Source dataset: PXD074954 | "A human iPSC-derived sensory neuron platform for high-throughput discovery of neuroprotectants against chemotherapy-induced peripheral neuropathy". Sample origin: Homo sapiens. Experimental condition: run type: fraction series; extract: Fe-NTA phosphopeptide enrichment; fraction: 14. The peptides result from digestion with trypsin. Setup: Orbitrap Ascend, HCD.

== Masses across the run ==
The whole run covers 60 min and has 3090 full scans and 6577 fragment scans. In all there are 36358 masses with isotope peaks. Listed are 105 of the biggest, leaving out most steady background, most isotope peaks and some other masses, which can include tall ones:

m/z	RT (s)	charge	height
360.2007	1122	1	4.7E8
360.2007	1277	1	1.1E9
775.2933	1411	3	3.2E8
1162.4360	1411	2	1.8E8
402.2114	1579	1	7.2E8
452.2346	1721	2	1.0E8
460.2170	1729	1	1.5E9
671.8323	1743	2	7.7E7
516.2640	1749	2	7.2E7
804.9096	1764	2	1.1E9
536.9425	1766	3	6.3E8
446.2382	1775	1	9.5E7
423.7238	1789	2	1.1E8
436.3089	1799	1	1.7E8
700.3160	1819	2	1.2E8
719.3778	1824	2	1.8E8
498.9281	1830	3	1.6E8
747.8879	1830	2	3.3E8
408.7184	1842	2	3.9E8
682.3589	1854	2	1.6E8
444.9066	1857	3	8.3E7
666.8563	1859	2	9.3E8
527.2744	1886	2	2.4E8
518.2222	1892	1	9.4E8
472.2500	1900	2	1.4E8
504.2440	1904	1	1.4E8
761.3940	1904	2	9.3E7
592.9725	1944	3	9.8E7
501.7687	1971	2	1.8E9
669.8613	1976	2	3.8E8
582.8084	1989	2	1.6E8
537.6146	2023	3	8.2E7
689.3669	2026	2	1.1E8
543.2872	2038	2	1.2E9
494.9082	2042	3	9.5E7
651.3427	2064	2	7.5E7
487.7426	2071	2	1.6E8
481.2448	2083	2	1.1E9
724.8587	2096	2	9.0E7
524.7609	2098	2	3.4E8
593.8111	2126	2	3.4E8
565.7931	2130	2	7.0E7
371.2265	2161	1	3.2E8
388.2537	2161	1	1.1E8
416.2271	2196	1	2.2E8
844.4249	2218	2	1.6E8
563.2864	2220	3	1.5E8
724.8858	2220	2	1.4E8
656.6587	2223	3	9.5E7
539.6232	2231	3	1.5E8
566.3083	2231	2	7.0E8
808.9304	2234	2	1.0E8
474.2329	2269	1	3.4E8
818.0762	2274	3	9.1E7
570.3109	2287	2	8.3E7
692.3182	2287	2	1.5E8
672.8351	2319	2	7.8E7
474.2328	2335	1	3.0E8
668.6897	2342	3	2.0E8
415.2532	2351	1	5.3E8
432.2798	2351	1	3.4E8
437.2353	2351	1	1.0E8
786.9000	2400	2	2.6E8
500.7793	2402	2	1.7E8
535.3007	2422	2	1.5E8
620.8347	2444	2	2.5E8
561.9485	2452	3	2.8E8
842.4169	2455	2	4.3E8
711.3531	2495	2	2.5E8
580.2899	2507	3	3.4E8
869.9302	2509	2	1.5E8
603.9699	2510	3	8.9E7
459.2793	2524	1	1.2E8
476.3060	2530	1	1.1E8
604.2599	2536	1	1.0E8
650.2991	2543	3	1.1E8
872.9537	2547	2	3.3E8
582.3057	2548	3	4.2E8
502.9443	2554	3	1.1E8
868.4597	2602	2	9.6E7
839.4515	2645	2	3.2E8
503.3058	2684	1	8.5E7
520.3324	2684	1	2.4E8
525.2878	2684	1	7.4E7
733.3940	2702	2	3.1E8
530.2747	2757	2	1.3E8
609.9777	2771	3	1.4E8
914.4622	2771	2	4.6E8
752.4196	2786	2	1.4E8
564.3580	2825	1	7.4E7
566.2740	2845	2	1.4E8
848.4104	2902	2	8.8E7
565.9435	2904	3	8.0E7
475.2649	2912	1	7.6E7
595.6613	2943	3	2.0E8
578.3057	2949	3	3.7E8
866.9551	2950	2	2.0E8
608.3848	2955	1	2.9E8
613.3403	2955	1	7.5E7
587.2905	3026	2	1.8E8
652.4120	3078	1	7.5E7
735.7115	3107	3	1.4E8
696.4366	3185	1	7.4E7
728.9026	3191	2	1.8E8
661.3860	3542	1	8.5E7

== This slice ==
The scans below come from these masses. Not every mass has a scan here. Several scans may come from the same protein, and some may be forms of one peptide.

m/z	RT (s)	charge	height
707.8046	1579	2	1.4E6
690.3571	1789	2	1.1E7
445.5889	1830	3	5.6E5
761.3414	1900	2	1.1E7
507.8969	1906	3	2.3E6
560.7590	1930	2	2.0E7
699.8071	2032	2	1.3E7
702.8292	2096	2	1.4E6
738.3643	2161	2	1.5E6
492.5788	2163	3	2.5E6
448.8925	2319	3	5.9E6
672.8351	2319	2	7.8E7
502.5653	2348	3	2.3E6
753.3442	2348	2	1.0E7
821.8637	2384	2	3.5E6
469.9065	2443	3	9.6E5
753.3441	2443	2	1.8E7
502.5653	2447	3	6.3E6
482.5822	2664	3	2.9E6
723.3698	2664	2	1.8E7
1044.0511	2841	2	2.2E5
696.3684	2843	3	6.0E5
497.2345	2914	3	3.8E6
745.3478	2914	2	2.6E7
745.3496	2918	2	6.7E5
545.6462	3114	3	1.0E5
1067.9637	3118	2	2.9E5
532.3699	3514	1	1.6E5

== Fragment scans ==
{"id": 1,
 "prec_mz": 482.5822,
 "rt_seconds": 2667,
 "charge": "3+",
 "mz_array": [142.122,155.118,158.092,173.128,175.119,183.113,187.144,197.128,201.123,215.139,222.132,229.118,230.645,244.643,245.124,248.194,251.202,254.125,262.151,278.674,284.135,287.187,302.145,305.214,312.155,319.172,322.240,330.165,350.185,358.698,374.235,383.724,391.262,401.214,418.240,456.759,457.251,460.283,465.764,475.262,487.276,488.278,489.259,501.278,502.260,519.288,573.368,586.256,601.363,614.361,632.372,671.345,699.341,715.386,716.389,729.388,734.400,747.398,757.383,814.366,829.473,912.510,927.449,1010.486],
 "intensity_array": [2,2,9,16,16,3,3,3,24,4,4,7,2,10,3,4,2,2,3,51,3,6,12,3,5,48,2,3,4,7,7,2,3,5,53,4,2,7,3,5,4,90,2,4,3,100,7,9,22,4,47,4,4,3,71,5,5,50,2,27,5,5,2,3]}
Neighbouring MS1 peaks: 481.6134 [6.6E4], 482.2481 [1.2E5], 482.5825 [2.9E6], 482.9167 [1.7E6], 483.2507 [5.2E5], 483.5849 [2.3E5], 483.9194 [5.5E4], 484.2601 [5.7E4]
Fragment matches: 175.12 (y1 +R), 262.15 (y2 +S), 319.17 (y3 +G), 418.24 (y4 +V), 519.29 (y5 +T), 632.37 (y6 +I), 747.40 (y7 +D), 586.26 (b2 +[TMTpro]-S[Phospho]N), 699.34 (b3 +L), 814.37 (b4 +D), 927.45 (b5 +I), 158.09 (y1-NH3), 245.12 (y2-NH3), 302.15 (y3-NH3), 401.21 (y4-NH3), 501.28 (y5-H2O), 502.26 (y5-NH3), 614.36 (y6-H2O), 729.39 (y7-H2O), 488.28 (b2-H3PO4), 601.36 (b3-H3PO4), 716.39 (b4-H3PO4), 829.47 (b5-H3PO4), 1010.49 (b6-H2O), 671.35 (a3), 173.13 (internal TV-CO), 183.11 (internal TV-H2O), 187.14 (internal IT-CO), 197.13 (internal IT-H2O), 201.12 (internal TV), 215.14 (internal IT), 229.12 (internal LD), 312.16 (internal DIT-H2O), 330.17 (internal DIT), 305.21 (tag ion)
Top hit: [TMTpro]-S[Phospho]NLDITVGSR (confident, 99%)

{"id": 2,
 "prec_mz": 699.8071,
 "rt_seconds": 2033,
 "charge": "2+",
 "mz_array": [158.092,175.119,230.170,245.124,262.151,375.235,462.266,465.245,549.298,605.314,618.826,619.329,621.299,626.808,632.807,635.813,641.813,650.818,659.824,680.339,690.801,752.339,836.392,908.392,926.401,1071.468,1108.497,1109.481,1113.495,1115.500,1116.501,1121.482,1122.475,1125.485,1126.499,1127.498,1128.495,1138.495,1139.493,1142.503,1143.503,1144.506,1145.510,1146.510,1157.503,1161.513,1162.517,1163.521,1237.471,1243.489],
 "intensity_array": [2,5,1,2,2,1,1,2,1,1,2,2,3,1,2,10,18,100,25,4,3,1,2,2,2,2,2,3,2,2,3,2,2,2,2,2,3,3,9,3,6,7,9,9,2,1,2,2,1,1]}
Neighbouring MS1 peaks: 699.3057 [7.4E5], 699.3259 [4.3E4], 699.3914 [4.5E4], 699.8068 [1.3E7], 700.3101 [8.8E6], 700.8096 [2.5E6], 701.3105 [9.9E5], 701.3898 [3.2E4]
Fragment matches: 175.12 (y1 +R), 262.15 (y2 +S), 375.24 (y3 +L), 462.27 (y4 +S), 549.30 (y5 +S), 680.34 (y6 +M), 465.25 (b1 +[TMTpro]-C[Carbamidomethyl]), 158.09 (y1-NH3), 245.12 (y2-NH3), 836.39 (y8-H3PO4), 621.30 (b3-H3PO4), 752.34 (b4-H3PO4), 926.40 (b6-H3PO4), 650.82 (parent-H3PO4^2), 690.80 (parent-H2O^2)
Top hit: [TMTpro]-C[Carbamidomethyl]S[Phospho]SMSSLSR (tentative, 50%) or [TMTpro]-C[Carbamidomethyl]SS[Phospho]MSSLSR (tentative, 45%)
These differ only in where the modification sits.

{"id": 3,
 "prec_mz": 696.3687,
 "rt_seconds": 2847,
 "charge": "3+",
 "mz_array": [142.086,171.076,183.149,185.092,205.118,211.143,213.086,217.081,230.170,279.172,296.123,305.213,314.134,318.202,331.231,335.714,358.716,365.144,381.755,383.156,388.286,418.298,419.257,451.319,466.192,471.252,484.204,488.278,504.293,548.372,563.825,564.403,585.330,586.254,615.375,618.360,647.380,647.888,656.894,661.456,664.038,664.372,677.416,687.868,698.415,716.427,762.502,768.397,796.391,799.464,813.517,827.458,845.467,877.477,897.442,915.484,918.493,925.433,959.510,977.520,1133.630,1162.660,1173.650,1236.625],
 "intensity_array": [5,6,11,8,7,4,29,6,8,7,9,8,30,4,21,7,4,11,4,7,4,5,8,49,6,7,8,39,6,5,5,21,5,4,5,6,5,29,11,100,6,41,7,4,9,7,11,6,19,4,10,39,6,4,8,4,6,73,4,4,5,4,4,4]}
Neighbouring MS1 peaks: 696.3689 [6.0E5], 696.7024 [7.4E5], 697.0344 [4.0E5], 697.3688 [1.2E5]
Fragment matches: 451.32 (y1 +K[TMTpro]), 564.40 (y2 +L), 661.46 (y3 +P), 331.23 (y3^2), 762.50 (y4 +T), 381.76 (y4^2), 1162.66 (y8), 419.26 (b1 +[TMTpro]-N), 586.25 (b2 +S[Phospho]), 796.39 (b4 +PL), 925.43 (b5 +E), 488.28 (b2-H3PO4), 585.33 (b3-H3PO4), 698.42 (b4-H3PO4), 827.46 (b5-H3PO4), 768.40 (a4), 897.44 (a5), 183.15 (internal PL-CO), 185.09 (internal PD-CO), 211.14 (internal PL), 213.09 (internal PD), 217.08 (internal DT), 296.12 (internal PDT-H2O), 314.13 (internal PDT), 305.21 (tag ion)
Top hit: [TMTpro]-NS[Phospho]PLEPDTSTPLK[TMTpro] (confident, 99%)

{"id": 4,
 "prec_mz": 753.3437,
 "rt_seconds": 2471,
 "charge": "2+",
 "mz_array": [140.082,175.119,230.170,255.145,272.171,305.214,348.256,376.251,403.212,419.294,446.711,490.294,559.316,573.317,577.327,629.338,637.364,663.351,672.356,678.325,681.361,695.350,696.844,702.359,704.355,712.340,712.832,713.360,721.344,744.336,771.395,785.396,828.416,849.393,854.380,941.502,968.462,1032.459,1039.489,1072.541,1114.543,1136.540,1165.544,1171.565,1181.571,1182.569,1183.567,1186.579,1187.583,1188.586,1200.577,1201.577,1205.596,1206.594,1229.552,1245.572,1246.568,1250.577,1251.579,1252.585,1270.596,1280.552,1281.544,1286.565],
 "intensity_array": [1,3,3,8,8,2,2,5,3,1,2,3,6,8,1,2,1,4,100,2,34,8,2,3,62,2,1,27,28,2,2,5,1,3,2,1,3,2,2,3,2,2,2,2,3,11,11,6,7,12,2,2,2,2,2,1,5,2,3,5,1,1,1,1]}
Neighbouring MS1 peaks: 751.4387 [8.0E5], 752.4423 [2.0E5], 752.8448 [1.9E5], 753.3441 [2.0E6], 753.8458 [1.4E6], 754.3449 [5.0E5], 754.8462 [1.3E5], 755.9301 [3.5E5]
Fragment matches: 175.12 (y1 +R), 272.17 (y2 +P), 403.21 (y3 +M), 573.32 (y5 +GL), 702.36 (y6 +E), 849.39 (y7 +M[Oxidation]), 376.25 (b1 +[TMTpro]-A), 490.29 (b2 +N), 255.15 (y2-NH3), 785.40 (y7-CH4SO), 1032.46 (y9-H3PO4), 559.32 (b3-H3PO4), 1136.54 (b8-H3PO4), 348.26 (a1), 704.36 (parent-H3PO4^2), 721.34 (parent-CH4SO^2), 744.34 (parent-H2O^2), 305.21 (tag ion)
Top hit: [TMTpro]-ANS[Phospho]M[Oxidation]EGLMPR (confident, 99%)

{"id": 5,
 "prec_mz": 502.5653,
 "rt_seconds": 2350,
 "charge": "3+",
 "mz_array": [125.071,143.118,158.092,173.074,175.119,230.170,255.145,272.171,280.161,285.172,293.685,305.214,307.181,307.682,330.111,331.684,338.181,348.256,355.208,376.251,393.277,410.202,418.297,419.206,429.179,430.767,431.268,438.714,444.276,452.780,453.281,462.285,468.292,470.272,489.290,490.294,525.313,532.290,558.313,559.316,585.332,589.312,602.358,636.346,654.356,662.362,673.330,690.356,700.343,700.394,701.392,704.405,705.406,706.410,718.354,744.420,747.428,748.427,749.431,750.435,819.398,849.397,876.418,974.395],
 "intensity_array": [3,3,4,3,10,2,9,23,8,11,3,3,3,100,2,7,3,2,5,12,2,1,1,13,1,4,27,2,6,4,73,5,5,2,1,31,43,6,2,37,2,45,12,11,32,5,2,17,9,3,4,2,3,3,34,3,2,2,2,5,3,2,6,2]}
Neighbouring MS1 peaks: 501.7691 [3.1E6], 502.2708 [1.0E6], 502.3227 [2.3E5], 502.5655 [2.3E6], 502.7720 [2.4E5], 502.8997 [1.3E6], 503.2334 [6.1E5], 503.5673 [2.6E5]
Same neutral mass as scan 4, at another charge, but 2 min earlier. A modification may sit on another residue here, which would move the fragments between the two sites. Recurring here: scan 4's b1, b2, y1, y2 and y7.
Fragment matches: 175.12 (y1 +R), 272.17 (y2 +P), 419.21 (y3 +M[Oxidation]), 532.29 (y4 +L), 589.31 (y5 +G), 718.35 (y6 +E), 849.40 (y7 +M), 376.25 (b1 +[TMTpro]-A), 490.29 (b2 +N), 974.40 (b6), 158.09 (y1-NH3), 255.15 (y2-NH3), 355.21 (y3-CH4SO), 468.29 (y4-CH4SO), 525.31 (y5-CH4SO), 654.36 (y6-CH4SO), 700.34 (y6-H2O), 559.32 (b3-H3PO4), 690.36 (b4-H3PO4), 819.40 (b5-H3PO4), 876.42 (b6-H3PO4), 348.26 (a1), 305.21 (tag ion)
Top hit: [TMTpro]-ANS[Phospho]MEGLM[Oxidation]PR (confident, 99%)

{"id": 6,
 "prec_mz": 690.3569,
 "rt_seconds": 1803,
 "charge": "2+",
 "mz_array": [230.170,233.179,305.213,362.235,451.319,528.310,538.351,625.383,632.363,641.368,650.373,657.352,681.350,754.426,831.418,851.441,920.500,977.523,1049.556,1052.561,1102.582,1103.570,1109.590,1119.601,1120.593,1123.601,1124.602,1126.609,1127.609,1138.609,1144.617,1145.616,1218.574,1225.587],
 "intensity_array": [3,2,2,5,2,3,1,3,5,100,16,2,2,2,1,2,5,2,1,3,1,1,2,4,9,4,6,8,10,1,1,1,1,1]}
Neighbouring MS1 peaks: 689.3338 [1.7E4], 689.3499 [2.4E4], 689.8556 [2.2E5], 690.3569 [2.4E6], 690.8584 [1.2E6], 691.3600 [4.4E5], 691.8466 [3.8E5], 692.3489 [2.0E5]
Fragment matches: 451.32 (y1 +K[TMTpro]), 538.35 (y2 +S), 625.38 (y3 +S), 754.43 (y4 +E), 362.24 (b1 +[TMTpro]-G), 920.50 (y6-H3PO4), 528.31 (b3-H3PO4), 657.35 (b4-H3PO4), 831.42 (b6-H3PO4), 641.37 (parent-H3PO4^2), 681.35 (parent-H2O^2), 305.21 (tag ion)
Top hit: [TMTpro]-GPS[Phospho]ESSK[TMTpro] (confident, 99%)

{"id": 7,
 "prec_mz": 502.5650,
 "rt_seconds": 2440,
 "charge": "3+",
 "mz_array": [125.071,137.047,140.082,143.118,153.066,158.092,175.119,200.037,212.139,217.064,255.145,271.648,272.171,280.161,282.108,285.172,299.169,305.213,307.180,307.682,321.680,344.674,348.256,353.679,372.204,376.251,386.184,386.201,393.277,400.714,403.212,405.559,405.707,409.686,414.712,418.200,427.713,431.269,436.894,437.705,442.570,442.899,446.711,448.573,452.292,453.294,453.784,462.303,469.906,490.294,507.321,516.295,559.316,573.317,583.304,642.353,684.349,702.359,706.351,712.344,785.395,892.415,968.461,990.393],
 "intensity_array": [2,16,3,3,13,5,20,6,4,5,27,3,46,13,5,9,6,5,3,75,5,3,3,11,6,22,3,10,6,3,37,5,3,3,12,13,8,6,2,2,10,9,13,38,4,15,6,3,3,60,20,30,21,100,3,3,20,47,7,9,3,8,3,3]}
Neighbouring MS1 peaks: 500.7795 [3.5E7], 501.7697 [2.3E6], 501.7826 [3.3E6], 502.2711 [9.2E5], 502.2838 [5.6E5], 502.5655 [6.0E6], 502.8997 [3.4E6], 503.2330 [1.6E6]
The same neutral mass as scan 4, at another charge. Recurring here: that scan's b1, b2, y1, y2, y3, y5 and y6.
Fragment matches: 175.12 (y1 +R), 272.17 (y2 +P), 403.21 (y3 +M), 516.30 (y4 +L), 573.32 (y5 +G), 702.36 (y6 +E), 376.25 (b1 +[TMTpro]-A), 490.29 (b2 +N), 990.39 (b6), 158.09 (y1-NH3), 255.15 (y2-NH3), 386.18 (y3-NH3), 684.35 (y6-H2O), 785.40 (y7-CH4SO), 559.32 (b3-H3PO4), 706.35 (b4-H3PO4), 892.42 (b6-H3PO4), 348.26 (a1), 462.30 (a2), 469.91 (parent-H3PO4^3), 305.21 (tag ion)
Top hit: [TMTpro]-ANS[Phospho]M[Oxidation]EGLMPR (confident, 99%)

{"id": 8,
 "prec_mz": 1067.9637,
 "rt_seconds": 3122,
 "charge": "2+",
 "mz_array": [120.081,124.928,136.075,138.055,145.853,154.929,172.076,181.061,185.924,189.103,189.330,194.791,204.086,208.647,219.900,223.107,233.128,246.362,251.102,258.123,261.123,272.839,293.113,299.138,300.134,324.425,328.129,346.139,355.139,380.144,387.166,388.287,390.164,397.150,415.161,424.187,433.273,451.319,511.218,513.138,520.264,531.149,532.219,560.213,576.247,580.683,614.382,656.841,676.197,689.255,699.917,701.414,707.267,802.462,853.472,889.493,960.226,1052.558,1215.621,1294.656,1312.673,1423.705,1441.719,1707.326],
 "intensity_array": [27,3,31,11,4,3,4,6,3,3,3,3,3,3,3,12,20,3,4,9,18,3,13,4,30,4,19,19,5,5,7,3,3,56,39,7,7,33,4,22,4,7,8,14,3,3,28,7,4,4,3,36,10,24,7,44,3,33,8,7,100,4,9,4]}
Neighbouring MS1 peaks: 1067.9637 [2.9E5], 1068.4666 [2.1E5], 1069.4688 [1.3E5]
Fragment matches: 451.32 (y1 +K[TMTpro]), 614.38 (y2 +Y), 701.41 (y3 +S), 802.46 (y4 +T), 889.49 (y5 +S), 1052.56 (y6 +Y), 1215.62 (y7 +Y), 1312.67 (y8 +P), 656.84 (y8^2), 1441.72 (y9 +E), 531.15 (b4), 1294.66 (y8-H2O), 1423.71 (y9-H2O), 346.14 (b3-H3PO4), 513.14 (b4-H2O), 676.20 (b5-H2O), 223.11 (internal SY-CO), 233.13 (internal PY-CO), 251.10 (internal SY), 261.12 (internal PY), 293.11 (internal YE), 380.14 (internal SYE), 390.16 (internal YEP), 424.19 (internal PYY), 511.22 (internal PYYS), 120.08 (F immonium), 136.08 (Y immonium)
Top hit: [Acetyl]-SS[Phospho]FSYEPYYSTSYK[TMTpro] (leaning, 75%) or [Acetyl]-S[Phospho]SFSYEPYYSTSYK[TMTpro] (doubtful, 15%)
These differ only in where the modification sits.

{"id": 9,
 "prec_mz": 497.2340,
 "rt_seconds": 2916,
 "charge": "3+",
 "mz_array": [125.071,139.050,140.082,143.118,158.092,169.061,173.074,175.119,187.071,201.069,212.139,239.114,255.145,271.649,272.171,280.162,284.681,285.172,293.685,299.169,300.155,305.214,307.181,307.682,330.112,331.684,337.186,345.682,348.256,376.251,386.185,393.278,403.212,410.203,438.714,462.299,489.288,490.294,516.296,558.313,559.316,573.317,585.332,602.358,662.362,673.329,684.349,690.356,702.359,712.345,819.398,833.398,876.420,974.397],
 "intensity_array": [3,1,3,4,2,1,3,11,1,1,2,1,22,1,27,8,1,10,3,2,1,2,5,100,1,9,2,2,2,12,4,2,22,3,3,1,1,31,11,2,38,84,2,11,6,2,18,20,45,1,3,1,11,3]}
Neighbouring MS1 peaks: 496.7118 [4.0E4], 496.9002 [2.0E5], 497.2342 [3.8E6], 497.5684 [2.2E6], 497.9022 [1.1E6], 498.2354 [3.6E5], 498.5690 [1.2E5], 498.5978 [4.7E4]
Compared with scan 4, the neutral mass is about 15.99 Da lighter. Shared peaks include scan 4's b1, b2, y1, y2, y3, y5 and y6. Shifted by that mass: that scan's y7 to 833.40.
Fragment matches: 175.12 (y1 +R), 272.17 (y2 +P), 403.21 (y3 +M), 516.30 (y4 +L), 573.32 (y5 +G), 702.36 (y6 +E), 833.40 (y7 +M), 376.25 (b1 +[TMTpro]-A), 490.29 (b2 +N), 974.40 (b6), 158.09 (y1-NH3), 255.15 (y2-NH3), 386.19 (y3-NH3), 684.35 (y6-H2O), 559.32 (b3-H3PO4), 690.36 (b4-H3PO4), 819.40 (b5-H3PO4), 876.42 (b6-H3PO4), 348.26 (a1), 462.30 (a2), 169.06 (internal EG-H2O), 187.07 (internal EG), 300.16 (internal EGL), 305.21 (tag ion)
Top hit: [TMTpro]-ANS[Phospho]MEGLMPR (confident, 99%)

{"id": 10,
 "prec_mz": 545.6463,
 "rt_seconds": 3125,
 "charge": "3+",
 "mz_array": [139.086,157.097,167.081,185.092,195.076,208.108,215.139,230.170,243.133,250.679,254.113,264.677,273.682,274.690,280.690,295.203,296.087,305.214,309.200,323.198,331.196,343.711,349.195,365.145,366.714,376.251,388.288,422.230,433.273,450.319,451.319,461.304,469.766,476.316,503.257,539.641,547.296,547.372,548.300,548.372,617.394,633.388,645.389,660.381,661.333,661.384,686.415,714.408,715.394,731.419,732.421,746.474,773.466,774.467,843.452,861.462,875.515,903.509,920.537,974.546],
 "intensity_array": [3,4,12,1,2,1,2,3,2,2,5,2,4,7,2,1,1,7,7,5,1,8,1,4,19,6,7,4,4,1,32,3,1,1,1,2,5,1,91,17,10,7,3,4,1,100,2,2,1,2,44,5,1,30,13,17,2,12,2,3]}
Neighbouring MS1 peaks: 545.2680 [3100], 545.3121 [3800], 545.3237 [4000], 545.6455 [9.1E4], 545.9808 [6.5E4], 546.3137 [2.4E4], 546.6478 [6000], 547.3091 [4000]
Fragment matches: 451.32 (y1 +K[TMTpro]), 548.37 (y2 +P), 274.69 (y2^2), 617.39 (y3 +S[Dehydrated]), 309.20 (y3^2), 732.42 (y4 +D), 366.71 (y4^2), 861.46 (y5 +E), 974.55 (y6 +L), 376.25 (b1 +[TMTpro]-A), 433.27 (b2 +G), 548.30 (b3 +D), 661.38 (b4 +L), 774.47 (b5 +L), 903.51 (b6 +E), 714.41 (y4-H2O), 715.39 (y4-NH3), 843.45 (y5-H2O), 422.23 (y5-H2O^2), 633.39 (a4), 746.47 (a5), 875.52 (a6), 539.64 (parent-H2O^3), 139.09 (internal S[Dehydrated]P-CO), 167.08 (internal S[Dehydrated]P), 215.14 (internal LE-CO), 243.13 (internal LE), 305.21 (tag ion)
Top hit: [TMTpro]-AGDLLEDS[Dehydrated]PK[TMTpro] (fairly confident, 90%)

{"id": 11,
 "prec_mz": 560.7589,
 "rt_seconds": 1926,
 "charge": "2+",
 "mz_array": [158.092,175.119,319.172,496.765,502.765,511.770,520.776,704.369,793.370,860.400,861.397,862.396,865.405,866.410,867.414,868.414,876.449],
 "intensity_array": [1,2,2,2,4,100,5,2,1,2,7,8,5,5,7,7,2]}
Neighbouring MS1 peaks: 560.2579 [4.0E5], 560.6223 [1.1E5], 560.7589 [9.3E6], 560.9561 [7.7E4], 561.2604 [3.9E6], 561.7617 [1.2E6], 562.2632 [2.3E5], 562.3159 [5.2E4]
Fragment matches: 175.12 (y1 +R), 319.17 (y3 +SG), 158.09 (y1-NH3), 704.37 (b4-H3PO4), 511.77 (parent-H3PO4^2)
Top hit: [TMTpro]-S[Phospho]GWSSGR (tentative, 45%) or [TMTpro]-SGWS[Phospho]SGR (tentative, 40%)
These differ only in where the modification sits.

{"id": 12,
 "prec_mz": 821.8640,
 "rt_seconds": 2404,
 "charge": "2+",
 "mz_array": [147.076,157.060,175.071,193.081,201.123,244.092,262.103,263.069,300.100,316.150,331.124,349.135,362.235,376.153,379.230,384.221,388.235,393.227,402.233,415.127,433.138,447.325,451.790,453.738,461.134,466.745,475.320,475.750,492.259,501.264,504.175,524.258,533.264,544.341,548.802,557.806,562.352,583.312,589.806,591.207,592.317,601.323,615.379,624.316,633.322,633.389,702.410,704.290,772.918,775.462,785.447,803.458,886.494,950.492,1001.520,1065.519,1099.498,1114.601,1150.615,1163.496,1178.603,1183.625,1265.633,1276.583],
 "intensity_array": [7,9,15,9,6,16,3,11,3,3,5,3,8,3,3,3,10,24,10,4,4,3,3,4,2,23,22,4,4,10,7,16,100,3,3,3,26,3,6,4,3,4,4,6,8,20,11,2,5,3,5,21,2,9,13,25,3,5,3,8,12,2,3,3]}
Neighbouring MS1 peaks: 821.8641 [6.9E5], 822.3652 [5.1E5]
Fragment matches: 193.08 (y2 +SS), 362.24 (b1 +[TMTpro]-G), 475.32 (b2 +L), 562.35 (b3 +S), 633.39 (b4 +A), 1163.50 (b8), 1276.58 (b9 +L), 175.07 (y2-H2O), 262.10 (y3-H2O), 349.14 (y4-H2O), 544.34 (b3-H2O), 615.38 (b4-H2O), 702.41 (b5-H3PO4), 803.46 (b6-H3PO4), 950.49 (b7-H3PO4), 1065.52 (b8-H3PO4), 1099.50 (b8-CH4SO), 1178.60 (b9-H3PO4), 1265.63 (b10-H3PO4), 447.33 (a2), 316.15 (internal DLS), 376.15 (internal M[Oxidation]DL)
Top hit: [TMTpro]-GLSAS[Phospho]TM[Oxidation]DLSSSS (fairly confident, 90%) or [TMTpro]-GLSAST[Phospho]M[Oxidation]DLSSSS (doubtful, 10%)
These differ only in where the modification sits.

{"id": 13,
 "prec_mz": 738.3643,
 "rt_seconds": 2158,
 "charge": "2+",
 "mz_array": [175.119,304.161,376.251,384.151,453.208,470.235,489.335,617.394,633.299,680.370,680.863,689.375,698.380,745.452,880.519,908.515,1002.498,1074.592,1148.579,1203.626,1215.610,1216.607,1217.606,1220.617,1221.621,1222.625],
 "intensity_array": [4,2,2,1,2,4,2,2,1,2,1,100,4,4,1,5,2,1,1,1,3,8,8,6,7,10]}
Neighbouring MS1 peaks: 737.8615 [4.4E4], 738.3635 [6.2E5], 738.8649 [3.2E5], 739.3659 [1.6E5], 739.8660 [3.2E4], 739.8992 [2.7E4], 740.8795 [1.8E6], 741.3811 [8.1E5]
Fragment matches: 175.12 (y1 +R), 304.16 (y2 +E), 376.25 (b1 +[TMTpro]-A), 489.34 (b2 +L), 617.39 (b3 +Q), 745.45 (b4 +Q), 908.52 (b5 +Y), 470.24 (y4-H3PO4), 633.30 (y5-H3PO4), 1002.50 (y8-H3PO4), 1074.59 (b7-H3PO4), 1203.63 (b8-H3PO4), 880.52 (a5), 689.38 (parent-H3PO4^2)
Top hit: [TMTpro]-ALQQYPS[Phospho]ER (confident, 99%)

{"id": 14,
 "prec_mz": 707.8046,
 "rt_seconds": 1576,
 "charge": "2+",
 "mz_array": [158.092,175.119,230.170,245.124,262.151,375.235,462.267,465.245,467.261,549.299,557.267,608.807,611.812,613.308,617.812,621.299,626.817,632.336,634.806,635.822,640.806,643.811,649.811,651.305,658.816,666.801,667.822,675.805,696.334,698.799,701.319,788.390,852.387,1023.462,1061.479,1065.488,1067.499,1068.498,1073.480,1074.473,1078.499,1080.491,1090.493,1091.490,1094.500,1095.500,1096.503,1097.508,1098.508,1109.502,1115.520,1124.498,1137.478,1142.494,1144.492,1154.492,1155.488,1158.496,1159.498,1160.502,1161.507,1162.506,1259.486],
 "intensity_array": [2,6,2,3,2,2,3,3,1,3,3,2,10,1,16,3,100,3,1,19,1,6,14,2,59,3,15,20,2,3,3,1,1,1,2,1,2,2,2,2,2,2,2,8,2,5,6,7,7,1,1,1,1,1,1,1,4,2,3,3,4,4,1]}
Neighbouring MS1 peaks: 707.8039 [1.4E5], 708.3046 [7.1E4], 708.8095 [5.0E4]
Fragment matches: 175.12 (y1 +R), 262.15 (y2 +S), 375.24 (y3 +L), 462.27 (y4 +S), 549.30 (y5 +S), 696.33 (y6 +M[Oxidation]), 465.25 (b1 +[TMTpro]-C[Carbamidomethyl]), 158.09 (y1-NH3), 245.12 (y2-NH3), 632.34 (y6-CH4SO), 852.39 (y8-H3PO4), 621.30 (b3-H3PO4), 658.82 (parent-H3PO4^2), 675.81 (parent-CH4SO^2), 698.80 (parent-H2O^2)
Top hit: [TMTpro]-C[Carbamidomethyl]S[Phospho]SM[Oxidation]SSLSR (tentative, 50%) or [TMTpro]-C[Carbamidomethyl]SS[Phospho]M[Oxidation]SSLSR (tentative, 45%)
These differ only in where the modification sits.

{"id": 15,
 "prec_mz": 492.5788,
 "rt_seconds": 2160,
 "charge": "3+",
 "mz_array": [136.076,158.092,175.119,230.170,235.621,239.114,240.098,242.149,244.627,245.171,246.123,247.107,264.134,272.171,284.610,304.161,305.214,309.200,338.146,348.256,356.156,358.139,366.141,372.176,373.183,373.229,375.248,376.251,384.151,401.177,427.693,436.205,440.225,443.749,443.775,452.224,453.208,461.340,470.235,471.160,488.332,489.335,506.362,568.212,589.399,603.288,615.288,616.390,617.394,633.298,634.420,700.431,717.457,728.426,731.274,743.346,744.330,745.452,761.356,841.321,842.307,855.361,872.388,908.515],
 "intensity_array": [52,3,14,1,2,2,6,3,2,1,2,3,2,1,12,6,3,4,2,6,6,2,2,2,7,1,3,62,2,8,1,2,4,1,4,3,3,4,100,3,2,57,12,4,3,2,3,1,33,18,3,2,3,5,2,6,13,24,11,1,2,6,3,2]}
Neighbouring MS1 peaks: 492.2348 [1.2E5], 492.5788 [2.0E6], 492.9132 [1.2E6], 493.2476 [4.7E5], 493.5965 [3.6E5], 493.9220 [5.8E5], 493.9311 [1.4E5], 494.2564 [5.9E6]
Same neutral mass as scan 13, at another charge and at about the same time. The peaks in common include scan 13's b1, b2, b3, b4, b5, y1 and y2.
Fragment matches: 175.12 (y1 +R), 304.16 (y2 +E), 471.16 (y3 +S[Phospho]), 568.21 (y4 +P), 284.61 (y4^2), 731.27 (y5 +Y), 366.14 (y5^2), 376.25 (b1 +[TMTpro]-A), 489.34 (b2 +L), 617.39 (b3 +Q), 745.45 (b4 +Q), 908.52 (b5 +Y), 158.09 (y1-NH3), 373.18 (y3-H3PO4), 470.24 (y4-H3PO4), 235.62 (y4-H3PO4^2), 633.30 (y5-H3PO4), 761.36 (y6-H3PO4), 841.32 (y6-H2O), 842.31 (y6-NH3), 728.43 (b4-NH3), 348.26 (a1), 461.34 (a2), 589.40 (a3), 717.46 (a4), 242.15 (internal LQ), 136.08 (Y immonium), 305.21 (tag ion)
Top hit: [TMTpro]-ALQQYPS[Phospho]ER (confident, 99%)

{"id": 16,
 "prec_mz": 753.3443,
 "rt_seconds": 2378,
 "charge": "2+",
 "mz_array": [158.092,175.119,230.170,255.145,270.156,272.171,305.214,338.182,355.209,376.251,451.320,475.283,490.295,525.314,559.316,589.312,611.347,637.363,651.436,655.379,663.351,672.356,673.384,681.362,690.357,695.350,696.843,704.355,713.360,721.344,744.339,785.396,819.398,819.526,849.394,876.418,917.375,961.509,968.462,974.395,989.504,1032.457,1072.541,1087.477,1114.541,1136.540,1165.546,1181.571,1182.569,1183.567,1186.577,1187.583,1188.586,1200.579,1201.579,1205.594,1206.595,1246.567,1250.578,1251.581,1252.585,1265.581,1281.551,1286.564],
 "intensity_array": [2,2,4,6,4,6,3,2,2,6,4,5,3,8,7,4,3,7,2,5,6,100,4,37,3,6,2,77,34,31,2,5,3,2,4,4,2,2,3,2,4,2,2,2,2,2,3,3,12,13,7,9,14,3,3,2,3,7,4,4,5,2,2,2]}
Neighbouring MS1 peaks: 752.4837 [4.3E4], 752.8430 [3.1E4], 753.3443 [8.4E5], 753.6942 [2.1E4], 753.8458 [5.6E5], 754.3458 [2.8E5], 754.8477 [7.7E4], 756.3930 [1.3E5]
Same neutral mass as scan 5, in a different charge state and at about the same time. Recurring here: that scan's b1, b2, b6, y1, y2, y5 and y7.
Fragment matches: 175.12 (y1 +R), 272.17 (y2 +P), 589.31 (y5 +GLM[Oxidation]), 849.39 (y7 +ME), 376.25 (b1 +[TMTpro]-A), 490.30 (b2 +N), 917.38 (b5 +S[Phospho]ME), 974.40 (b6 +G), 1087.48 (b7 +L), 158.09 (y1-NH3), 255.15 (y2-NH3), 355.21 (y3-CH4SO), 525.31 (y5-CH4SO), 785.40 (y7-CH4SO), 1032.46 (y9-H3PO4), 559.32 (b3-H3PO4), 690.36 (b4-H3PO4), 819.40 (b5-H3PO4), 876.42 (b6-H3PO4), 989.50 (b7-H3PO4), 1136.54 (b8-H3PO4), 704.36 (parent-H3PO4^2), 721.34 (parent-CH4SO^2), 744.34 (parent-H2O^2), 305.21 (tag ion)
Top hit: [TMTpro]-ANS[Phospho]MEGLM[Oxidation]PR (confident, 99%)

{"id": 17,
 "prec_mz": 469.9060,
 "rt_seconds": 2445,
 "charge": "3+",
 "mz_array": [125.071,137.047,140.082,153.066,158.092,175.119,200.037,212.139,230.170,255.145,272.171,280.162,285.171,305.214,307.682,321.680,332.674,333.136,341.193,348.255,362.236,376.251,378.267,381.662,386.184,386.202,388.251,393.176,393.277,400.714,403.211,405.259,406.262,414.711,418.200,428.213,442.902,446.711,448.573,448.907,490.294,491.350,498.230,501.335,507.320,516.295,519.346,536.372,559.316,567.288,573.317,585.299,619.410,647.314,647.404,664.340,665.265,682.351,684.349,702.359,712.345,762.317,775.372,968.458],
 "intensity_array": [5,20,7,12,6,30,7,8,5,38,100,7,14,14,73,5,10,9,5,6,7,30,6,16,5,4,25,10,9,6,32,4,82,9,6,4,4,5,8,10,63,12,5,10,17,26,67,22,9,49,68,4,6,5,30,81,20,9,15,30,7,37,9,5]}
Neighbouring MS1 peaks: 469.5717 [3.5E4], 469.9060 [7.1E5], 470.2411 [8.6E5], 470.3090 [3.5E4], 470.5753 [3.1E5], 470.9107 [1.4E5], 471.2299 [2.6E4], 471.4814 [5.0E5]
Against scan 4, this peptide measures about 97.98 Da lighter. Shared peaks include that scan's b1, b2, y1, y2, y3, y5 and y6.
Fragment matches: 175.12 (y1 +R), 272.17 (y2 +P), 403.21 (y3 +M), 516.30 (y4 +L), 573.32 (y5 +G), 702.36 (y6 +E), 376.25 (b1 +[TMTpro]-A), 490.29 (b2 +N), 559.32 (b3 +S[Dehydrated]), 158.09 (y1-NH3), 255.15 (y2-NH3), 386.18 (y3-NH3), 684.35 (y6-H2O), 968.46 (y9-CH4SO), 348.26 (a1), 448.57 (parent-CH4SO^3), 305.21 (tag ion), 448.91 (parent-CH4SO^3 13C)
Top hit: [TMTpro]-ANS[Dehydrated]M[Oxidation]EGLMPR (fairly confident, 90%)

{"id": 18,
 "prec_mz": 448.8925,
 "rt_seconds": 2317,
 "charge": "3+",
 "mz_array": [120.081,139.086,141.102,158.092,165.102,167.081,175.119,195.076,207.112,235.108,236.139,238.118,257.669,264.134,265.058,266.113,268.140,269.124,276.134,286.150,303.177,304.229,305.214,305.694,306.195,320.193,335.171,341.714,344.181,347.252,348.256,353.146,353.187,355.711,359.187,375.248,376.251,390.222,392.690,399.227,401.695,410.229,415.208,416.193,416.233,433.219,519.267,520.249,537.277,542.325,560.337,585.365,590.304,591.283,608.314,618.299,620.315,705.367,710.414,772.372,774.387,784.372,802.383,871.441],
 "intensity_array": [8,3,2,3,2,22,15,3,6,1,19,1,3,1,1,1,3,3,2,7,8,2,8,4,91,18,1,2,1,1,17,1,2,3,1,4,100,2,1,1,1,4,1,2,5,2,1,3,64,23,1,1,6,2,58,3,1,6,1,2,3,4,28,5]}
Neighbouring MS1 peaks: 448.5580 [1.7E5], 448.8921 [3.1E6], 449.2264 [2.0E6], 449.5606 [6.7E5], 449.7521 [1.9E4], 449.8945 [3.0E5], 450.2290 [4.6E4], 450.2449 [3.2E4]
Fragment matches: 175.12 (y1 +R), 303.18 (y2 +Q), 537.28 (y4 +SF), 608.31 (y5 +A), 705.37 (y6 +P), 353.19 (y6^2), 376.25 (b1 +[TMTpro]-A), 158.09 (y1-NH3), 286.15 (y2-NH3), 433.22 (y3-NH3), 519.27 (y4-H2O), 520.25 (y4-NH3), 590.30 (y5-H2O), 591.28 (y5-NH3), 344.18 (y6-H2O^2), 774.39 (y7-H3PO4), 871.44 (y8-H3PO4), 542.33 (b3-H3PO4), 710.41 (b5-H3PO4), 348.26 (a1), 416.23 (parent-H3PO4^3), 207.11 (internal SF-CO), 235.11 (internal SF), 265.06 (internal PS[Phospho]), 276.13 (internal FQ), 120.08 (F immonium), 305.21 (tag ion)
Top hit: [TMTpro]-APS[Phospho]PASFQR (confident, 99%)

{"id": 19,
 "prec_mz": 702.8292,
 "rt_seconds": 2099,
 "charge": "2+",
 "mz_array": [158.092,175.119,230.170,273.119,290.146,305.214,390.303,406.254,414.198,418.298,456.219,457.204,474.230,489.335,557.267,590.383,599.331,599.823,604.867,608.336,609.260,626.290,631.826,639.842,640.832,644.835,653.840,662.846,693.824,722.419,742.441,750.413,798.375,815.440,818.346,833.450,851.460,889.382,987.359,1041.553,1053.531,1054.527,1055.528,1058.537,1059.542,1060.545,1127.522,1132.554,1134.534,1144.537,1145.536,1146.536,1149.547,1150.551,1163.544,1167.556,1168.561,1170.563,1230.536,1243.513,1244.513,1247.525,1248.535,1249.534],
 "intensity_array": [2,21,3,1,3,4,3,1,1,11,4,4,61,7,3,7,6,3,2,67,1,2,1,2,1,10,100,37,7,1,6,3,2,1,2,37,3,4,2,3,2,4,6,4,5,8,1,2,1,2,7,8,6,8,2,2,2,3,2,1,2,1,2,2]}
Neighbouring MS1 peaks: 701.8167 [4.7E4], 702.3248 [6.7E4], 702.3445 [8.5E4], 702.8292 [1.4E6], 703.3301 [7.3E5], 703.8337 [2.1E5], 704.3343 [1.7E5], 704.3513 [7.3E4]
Fragment matches: 175.12 (y1 +R), 290.15 (y2 +D), 474.23 (y4 +PS), 987.36 (y8), 418.30 (b1 +[TMTpro]-L), 489.34 (b2 +A), 590.38 (b3 +T), 750.41 (b4 +C[Carbamidomethyl]), 1230.54 (b8), 158.09 (y1-NH3), 273.12 (y2-NH3), 456.22 (y4-H2O), 457.20 (y4-NH3), 557.27 (y5-H3PO4), 818.35 (y7-H3PO4), 889.38 (y8-H3PO4), 833.45 (b5-H3PO4), 1132.55 (b8-H3PO4), 390.30 (a1), 722.42 (a4), 653.84 (parent-H3PO4^2), 693.82 (parent-H2O^2), 305.21 (tag ion)
Top hit: [TMTpro]-LATC[Carbamidomethyl]T[Phospho]PSDR (confident, 98%)

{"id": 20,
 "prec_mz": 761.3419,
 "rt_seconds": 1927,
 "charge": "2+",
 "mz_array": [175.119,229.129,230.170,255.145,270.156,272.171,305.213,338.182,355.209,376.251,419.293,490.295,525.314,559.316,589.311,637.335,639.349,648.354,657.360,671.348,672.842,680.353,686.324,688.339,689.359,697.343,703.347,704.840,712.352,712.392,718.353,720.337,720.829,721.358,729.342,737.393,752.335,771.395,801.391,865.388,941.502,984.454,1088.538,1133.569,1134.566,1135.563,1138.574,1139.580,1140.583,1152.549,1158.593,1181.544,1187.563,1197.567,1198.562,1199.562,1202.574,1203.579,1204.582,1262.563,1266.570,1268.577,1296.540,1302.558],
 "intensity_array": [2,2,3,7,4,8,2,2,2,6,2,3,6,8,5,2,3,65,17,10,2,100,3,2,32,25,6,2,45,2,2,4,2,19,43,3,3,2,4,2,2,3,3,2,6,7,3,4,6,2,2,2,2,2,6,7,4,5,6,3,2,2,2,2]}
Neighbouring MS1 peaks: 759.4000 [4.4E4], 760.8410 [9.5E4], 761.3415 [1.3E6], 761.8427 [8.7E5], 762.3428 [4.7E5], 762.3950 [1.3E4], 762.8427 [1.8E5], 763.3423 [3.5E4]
Compared with scan 5, the neutral mass is about 16.00 Da heavier. Recurring here: that scan's b1, b2, y1, y2, y5 and y6. Moved by the same mass: that scan's y7 to 865.39.
Fragment matches: 175.12 (y1 +R), 272.17 (y2 +P), 589.31 (y5 +GLM[Oxidation]), 718.35 (y6 +E), 865.39 (y7 +M[Oxidation]), 376.25 (b1 +[TMTpro]-A), 490.30 (b2 +N), 255.15 (y2-NH3), 355.21 (y3-CH4SO), 525.31 (y5-CH4SO), 801.39 (y7-CH4SO), 559.32 (b3-H3PO4), 712.35 (parent-H3PO4^2), 729.34 (parent-CH4SO^2), 752.34 (parent-H2O^2), 305.21 (tag ion)
Top hit: [TMTpro]-ANS[Phospho]M[Oxidation]EGLM[Oxidation]PR (confident, 99%)

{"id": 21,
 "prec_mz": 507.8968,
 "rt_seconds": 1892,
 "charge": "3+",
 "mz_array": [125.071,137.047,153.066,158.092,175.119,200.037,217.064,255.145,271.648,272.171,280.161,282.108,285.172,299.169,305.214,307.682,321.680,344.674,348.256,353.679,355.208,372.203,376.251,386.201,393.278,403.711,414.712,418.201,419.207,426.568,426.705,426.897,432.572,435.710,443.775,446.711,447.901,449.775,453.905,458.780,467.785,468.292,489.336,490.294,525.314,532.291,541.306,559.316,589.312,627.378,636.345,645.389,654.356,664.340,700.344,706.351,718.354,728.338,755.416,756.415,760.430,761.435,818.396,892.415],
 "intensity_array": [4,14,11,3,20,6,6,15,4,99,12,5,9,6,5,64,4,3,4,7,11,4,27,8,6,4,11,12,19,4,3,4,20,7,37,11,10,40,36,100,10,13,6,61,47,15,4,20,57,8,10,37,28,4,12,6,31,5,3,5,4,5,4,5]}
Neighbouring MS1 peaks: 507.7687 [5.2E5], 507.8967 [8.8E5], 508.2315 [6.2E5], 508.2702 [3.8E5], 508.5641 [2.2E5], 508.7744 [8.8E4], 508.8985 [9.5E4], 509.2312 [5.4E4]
Same neutral mass as scan 20, in a different charge state. Recurring here: scan 20's b1, b2, y1, y2, y5 and y6.
Fragment matches: 175.12 (y1 +R), 272.17 (y2 +P), 419.21 (y3 +M[Oxidation]), 532.29 (y4 +L), 589.31 (y5 +G), 718.35 (y6 +E), 376.25 (b1 +[TMTpro]-A), 490.29 (b2 +N), 158.09 (y1-NH3), 255.15 (y2-NH3), 355.21 (y3-CH4SO), 468.29 (y4-CH4SO), 525.31 (y5-CH4SO), 654.36 (y6-CH4SO), 700.34 (y6-H2O), 559.32 (b3-H3PO4), 706.35 (b4-H3PO4), 892.42 (b6-H3PO4), 348.26 (a1), 305.21 (tag ion)
Top hit: [TMTpro]-ANS[Phospho]M[Oxidation]EGLM[Oxidation]PR (confident, 99%)

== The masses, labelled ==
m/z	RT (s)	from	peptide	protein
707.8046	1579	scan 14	[TMTpro]-C[Carbamidomethyl]S[Phospho]SM[Oxidation]SSLSR (site uncertain)	SEC16A
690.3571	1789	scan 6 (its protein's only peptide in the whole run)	[TMTpro]-GPS[Phospho]ESSK[TMTpro]	DTD1 (rests on one peptide)
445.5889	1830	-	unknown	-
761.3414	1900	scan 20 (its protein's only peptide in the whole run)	[TMTpro]-ANS[Phospho]M[Oxidation]EGLM[Oxidation]PR	ADCY6 (rests on one peptide)
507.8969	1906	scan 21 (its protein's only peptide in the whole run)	[TMTpro]-ANS[Phospho]M[Oxidation]EGLM[Oxidation]PR	ADCY6 (rests on one peptide)
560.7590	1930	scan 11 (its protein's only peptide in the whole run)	[TMTpro]-S[Phospho]GWSSGR (site uncertain)	DDX50 (rests on one peptide)
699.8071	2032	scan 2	[TMTpro]-C[Carbamidomethyl]S[Phospho]SMSSLSR (site uncertain)	SEC16A
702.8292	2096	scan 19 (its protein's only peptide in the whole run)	[TMTpro]-LATC[Carbamidomethyl]T[Phospho]PSDR	ATG13 (rests on one peptide)
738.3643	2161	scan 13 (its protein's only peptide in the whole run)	[TMTpro]-ALQQYPS[Phospho]ER	TRIM9 (rests on one peptide)
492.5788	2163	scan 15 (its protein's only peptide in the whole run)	[TMTpro]-ALQQYPS[Phospho]ER	TRIM9 (rests on one peptide)
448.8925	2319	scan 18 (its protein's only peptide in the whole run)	[TMTpro]-APS[Phospho]PASFQR	ARID1B (rests on one peptide)
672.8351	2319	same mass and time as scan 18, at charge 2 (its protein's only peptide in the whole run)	[TMTpro]-APS[Phospho]PASFQR	ARID1B (rests on one peptide)
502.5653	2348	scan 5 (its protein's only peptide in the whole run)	[TMTpro]-ANS[Phospho]MEGLM[Oxidation]PR	ADCY6 (rests on one peptide)
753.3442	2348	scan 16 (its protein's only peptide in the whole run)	[TMTpro]-ANS[Phospho]MEGLM[Oxidation]PR	ADCY6 (rests on one peptide)
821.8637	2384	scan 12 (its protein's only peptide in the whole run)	[TMTpro]-GLSAS[Phospho]TM[Oxidation]DLSSSS (site uncertain)	KLC4 (rests on one peptide)
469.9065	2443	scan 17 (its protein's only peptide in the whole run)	[TMTpro]-ANS[Dehydrated]M[Oxidation]EGLMPR	ADCY6 (rests on one peptide)
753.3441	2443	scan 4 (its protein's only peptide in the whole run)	[TMTpro]-ANS[Phospho]M[Oxidation]EGLMPR	ADCY6 (rests on one peptide)
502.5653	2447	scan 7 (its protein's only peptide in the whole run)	[TMTpro]-ANS[Phospho]M[Oxidation]EGLMPR	ADCY6 (rests on one peptide)
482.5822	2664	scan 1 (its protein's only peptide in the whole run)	[TMTpro]-S[Phospho]NLDITVGSR	PI4KA (rests on one peptide)
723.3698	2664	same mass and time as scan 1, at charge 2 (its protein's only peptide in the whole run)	[TMTpro]-S[Phospho]NLDITVGSR	PI4KA (rests on one peptide)
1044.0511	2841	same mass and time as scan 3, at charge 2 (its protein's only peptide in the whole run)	[TMTpro]-NS[Phospho]PLEPDTSTPLK[TMTpro]	KAT6A (rests on one peptide)
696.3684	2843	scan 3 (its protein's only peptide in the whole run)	[TMTpro]-NS[Phospho]PLEPDTSTPLK[TMTpro]	KAT6A (rests on one peptide)
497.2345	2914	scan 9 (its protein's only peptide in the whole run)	[TMTpro]-ANS[Phospho]MEGLMPR	ADCY6 (rests on one peptide)
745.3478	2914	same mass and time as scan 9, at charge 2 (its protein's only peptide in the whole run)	[TMTpro]-ANS[Phospho]MEGLMPR	ADCY6 (rests on one peptide)
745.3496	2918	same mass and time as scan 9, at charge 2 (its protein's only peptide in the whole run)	[TMTpro]-ANS[Phospho]MEGLMPR	ADCY6 (rests on one peptide)
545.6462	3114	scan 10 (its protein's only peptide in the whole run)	[TMTpro]-AGDLLEDS[Dehydrated]PK[TMTpro]	HDGF (rests on one peptide)
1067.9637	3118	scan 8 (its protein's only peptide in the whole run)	[Acetyl]-SS[Phospho]FSYEPYYSTSYK[TMTpro] (site uncertain)	NEFL (rests on one peptide)
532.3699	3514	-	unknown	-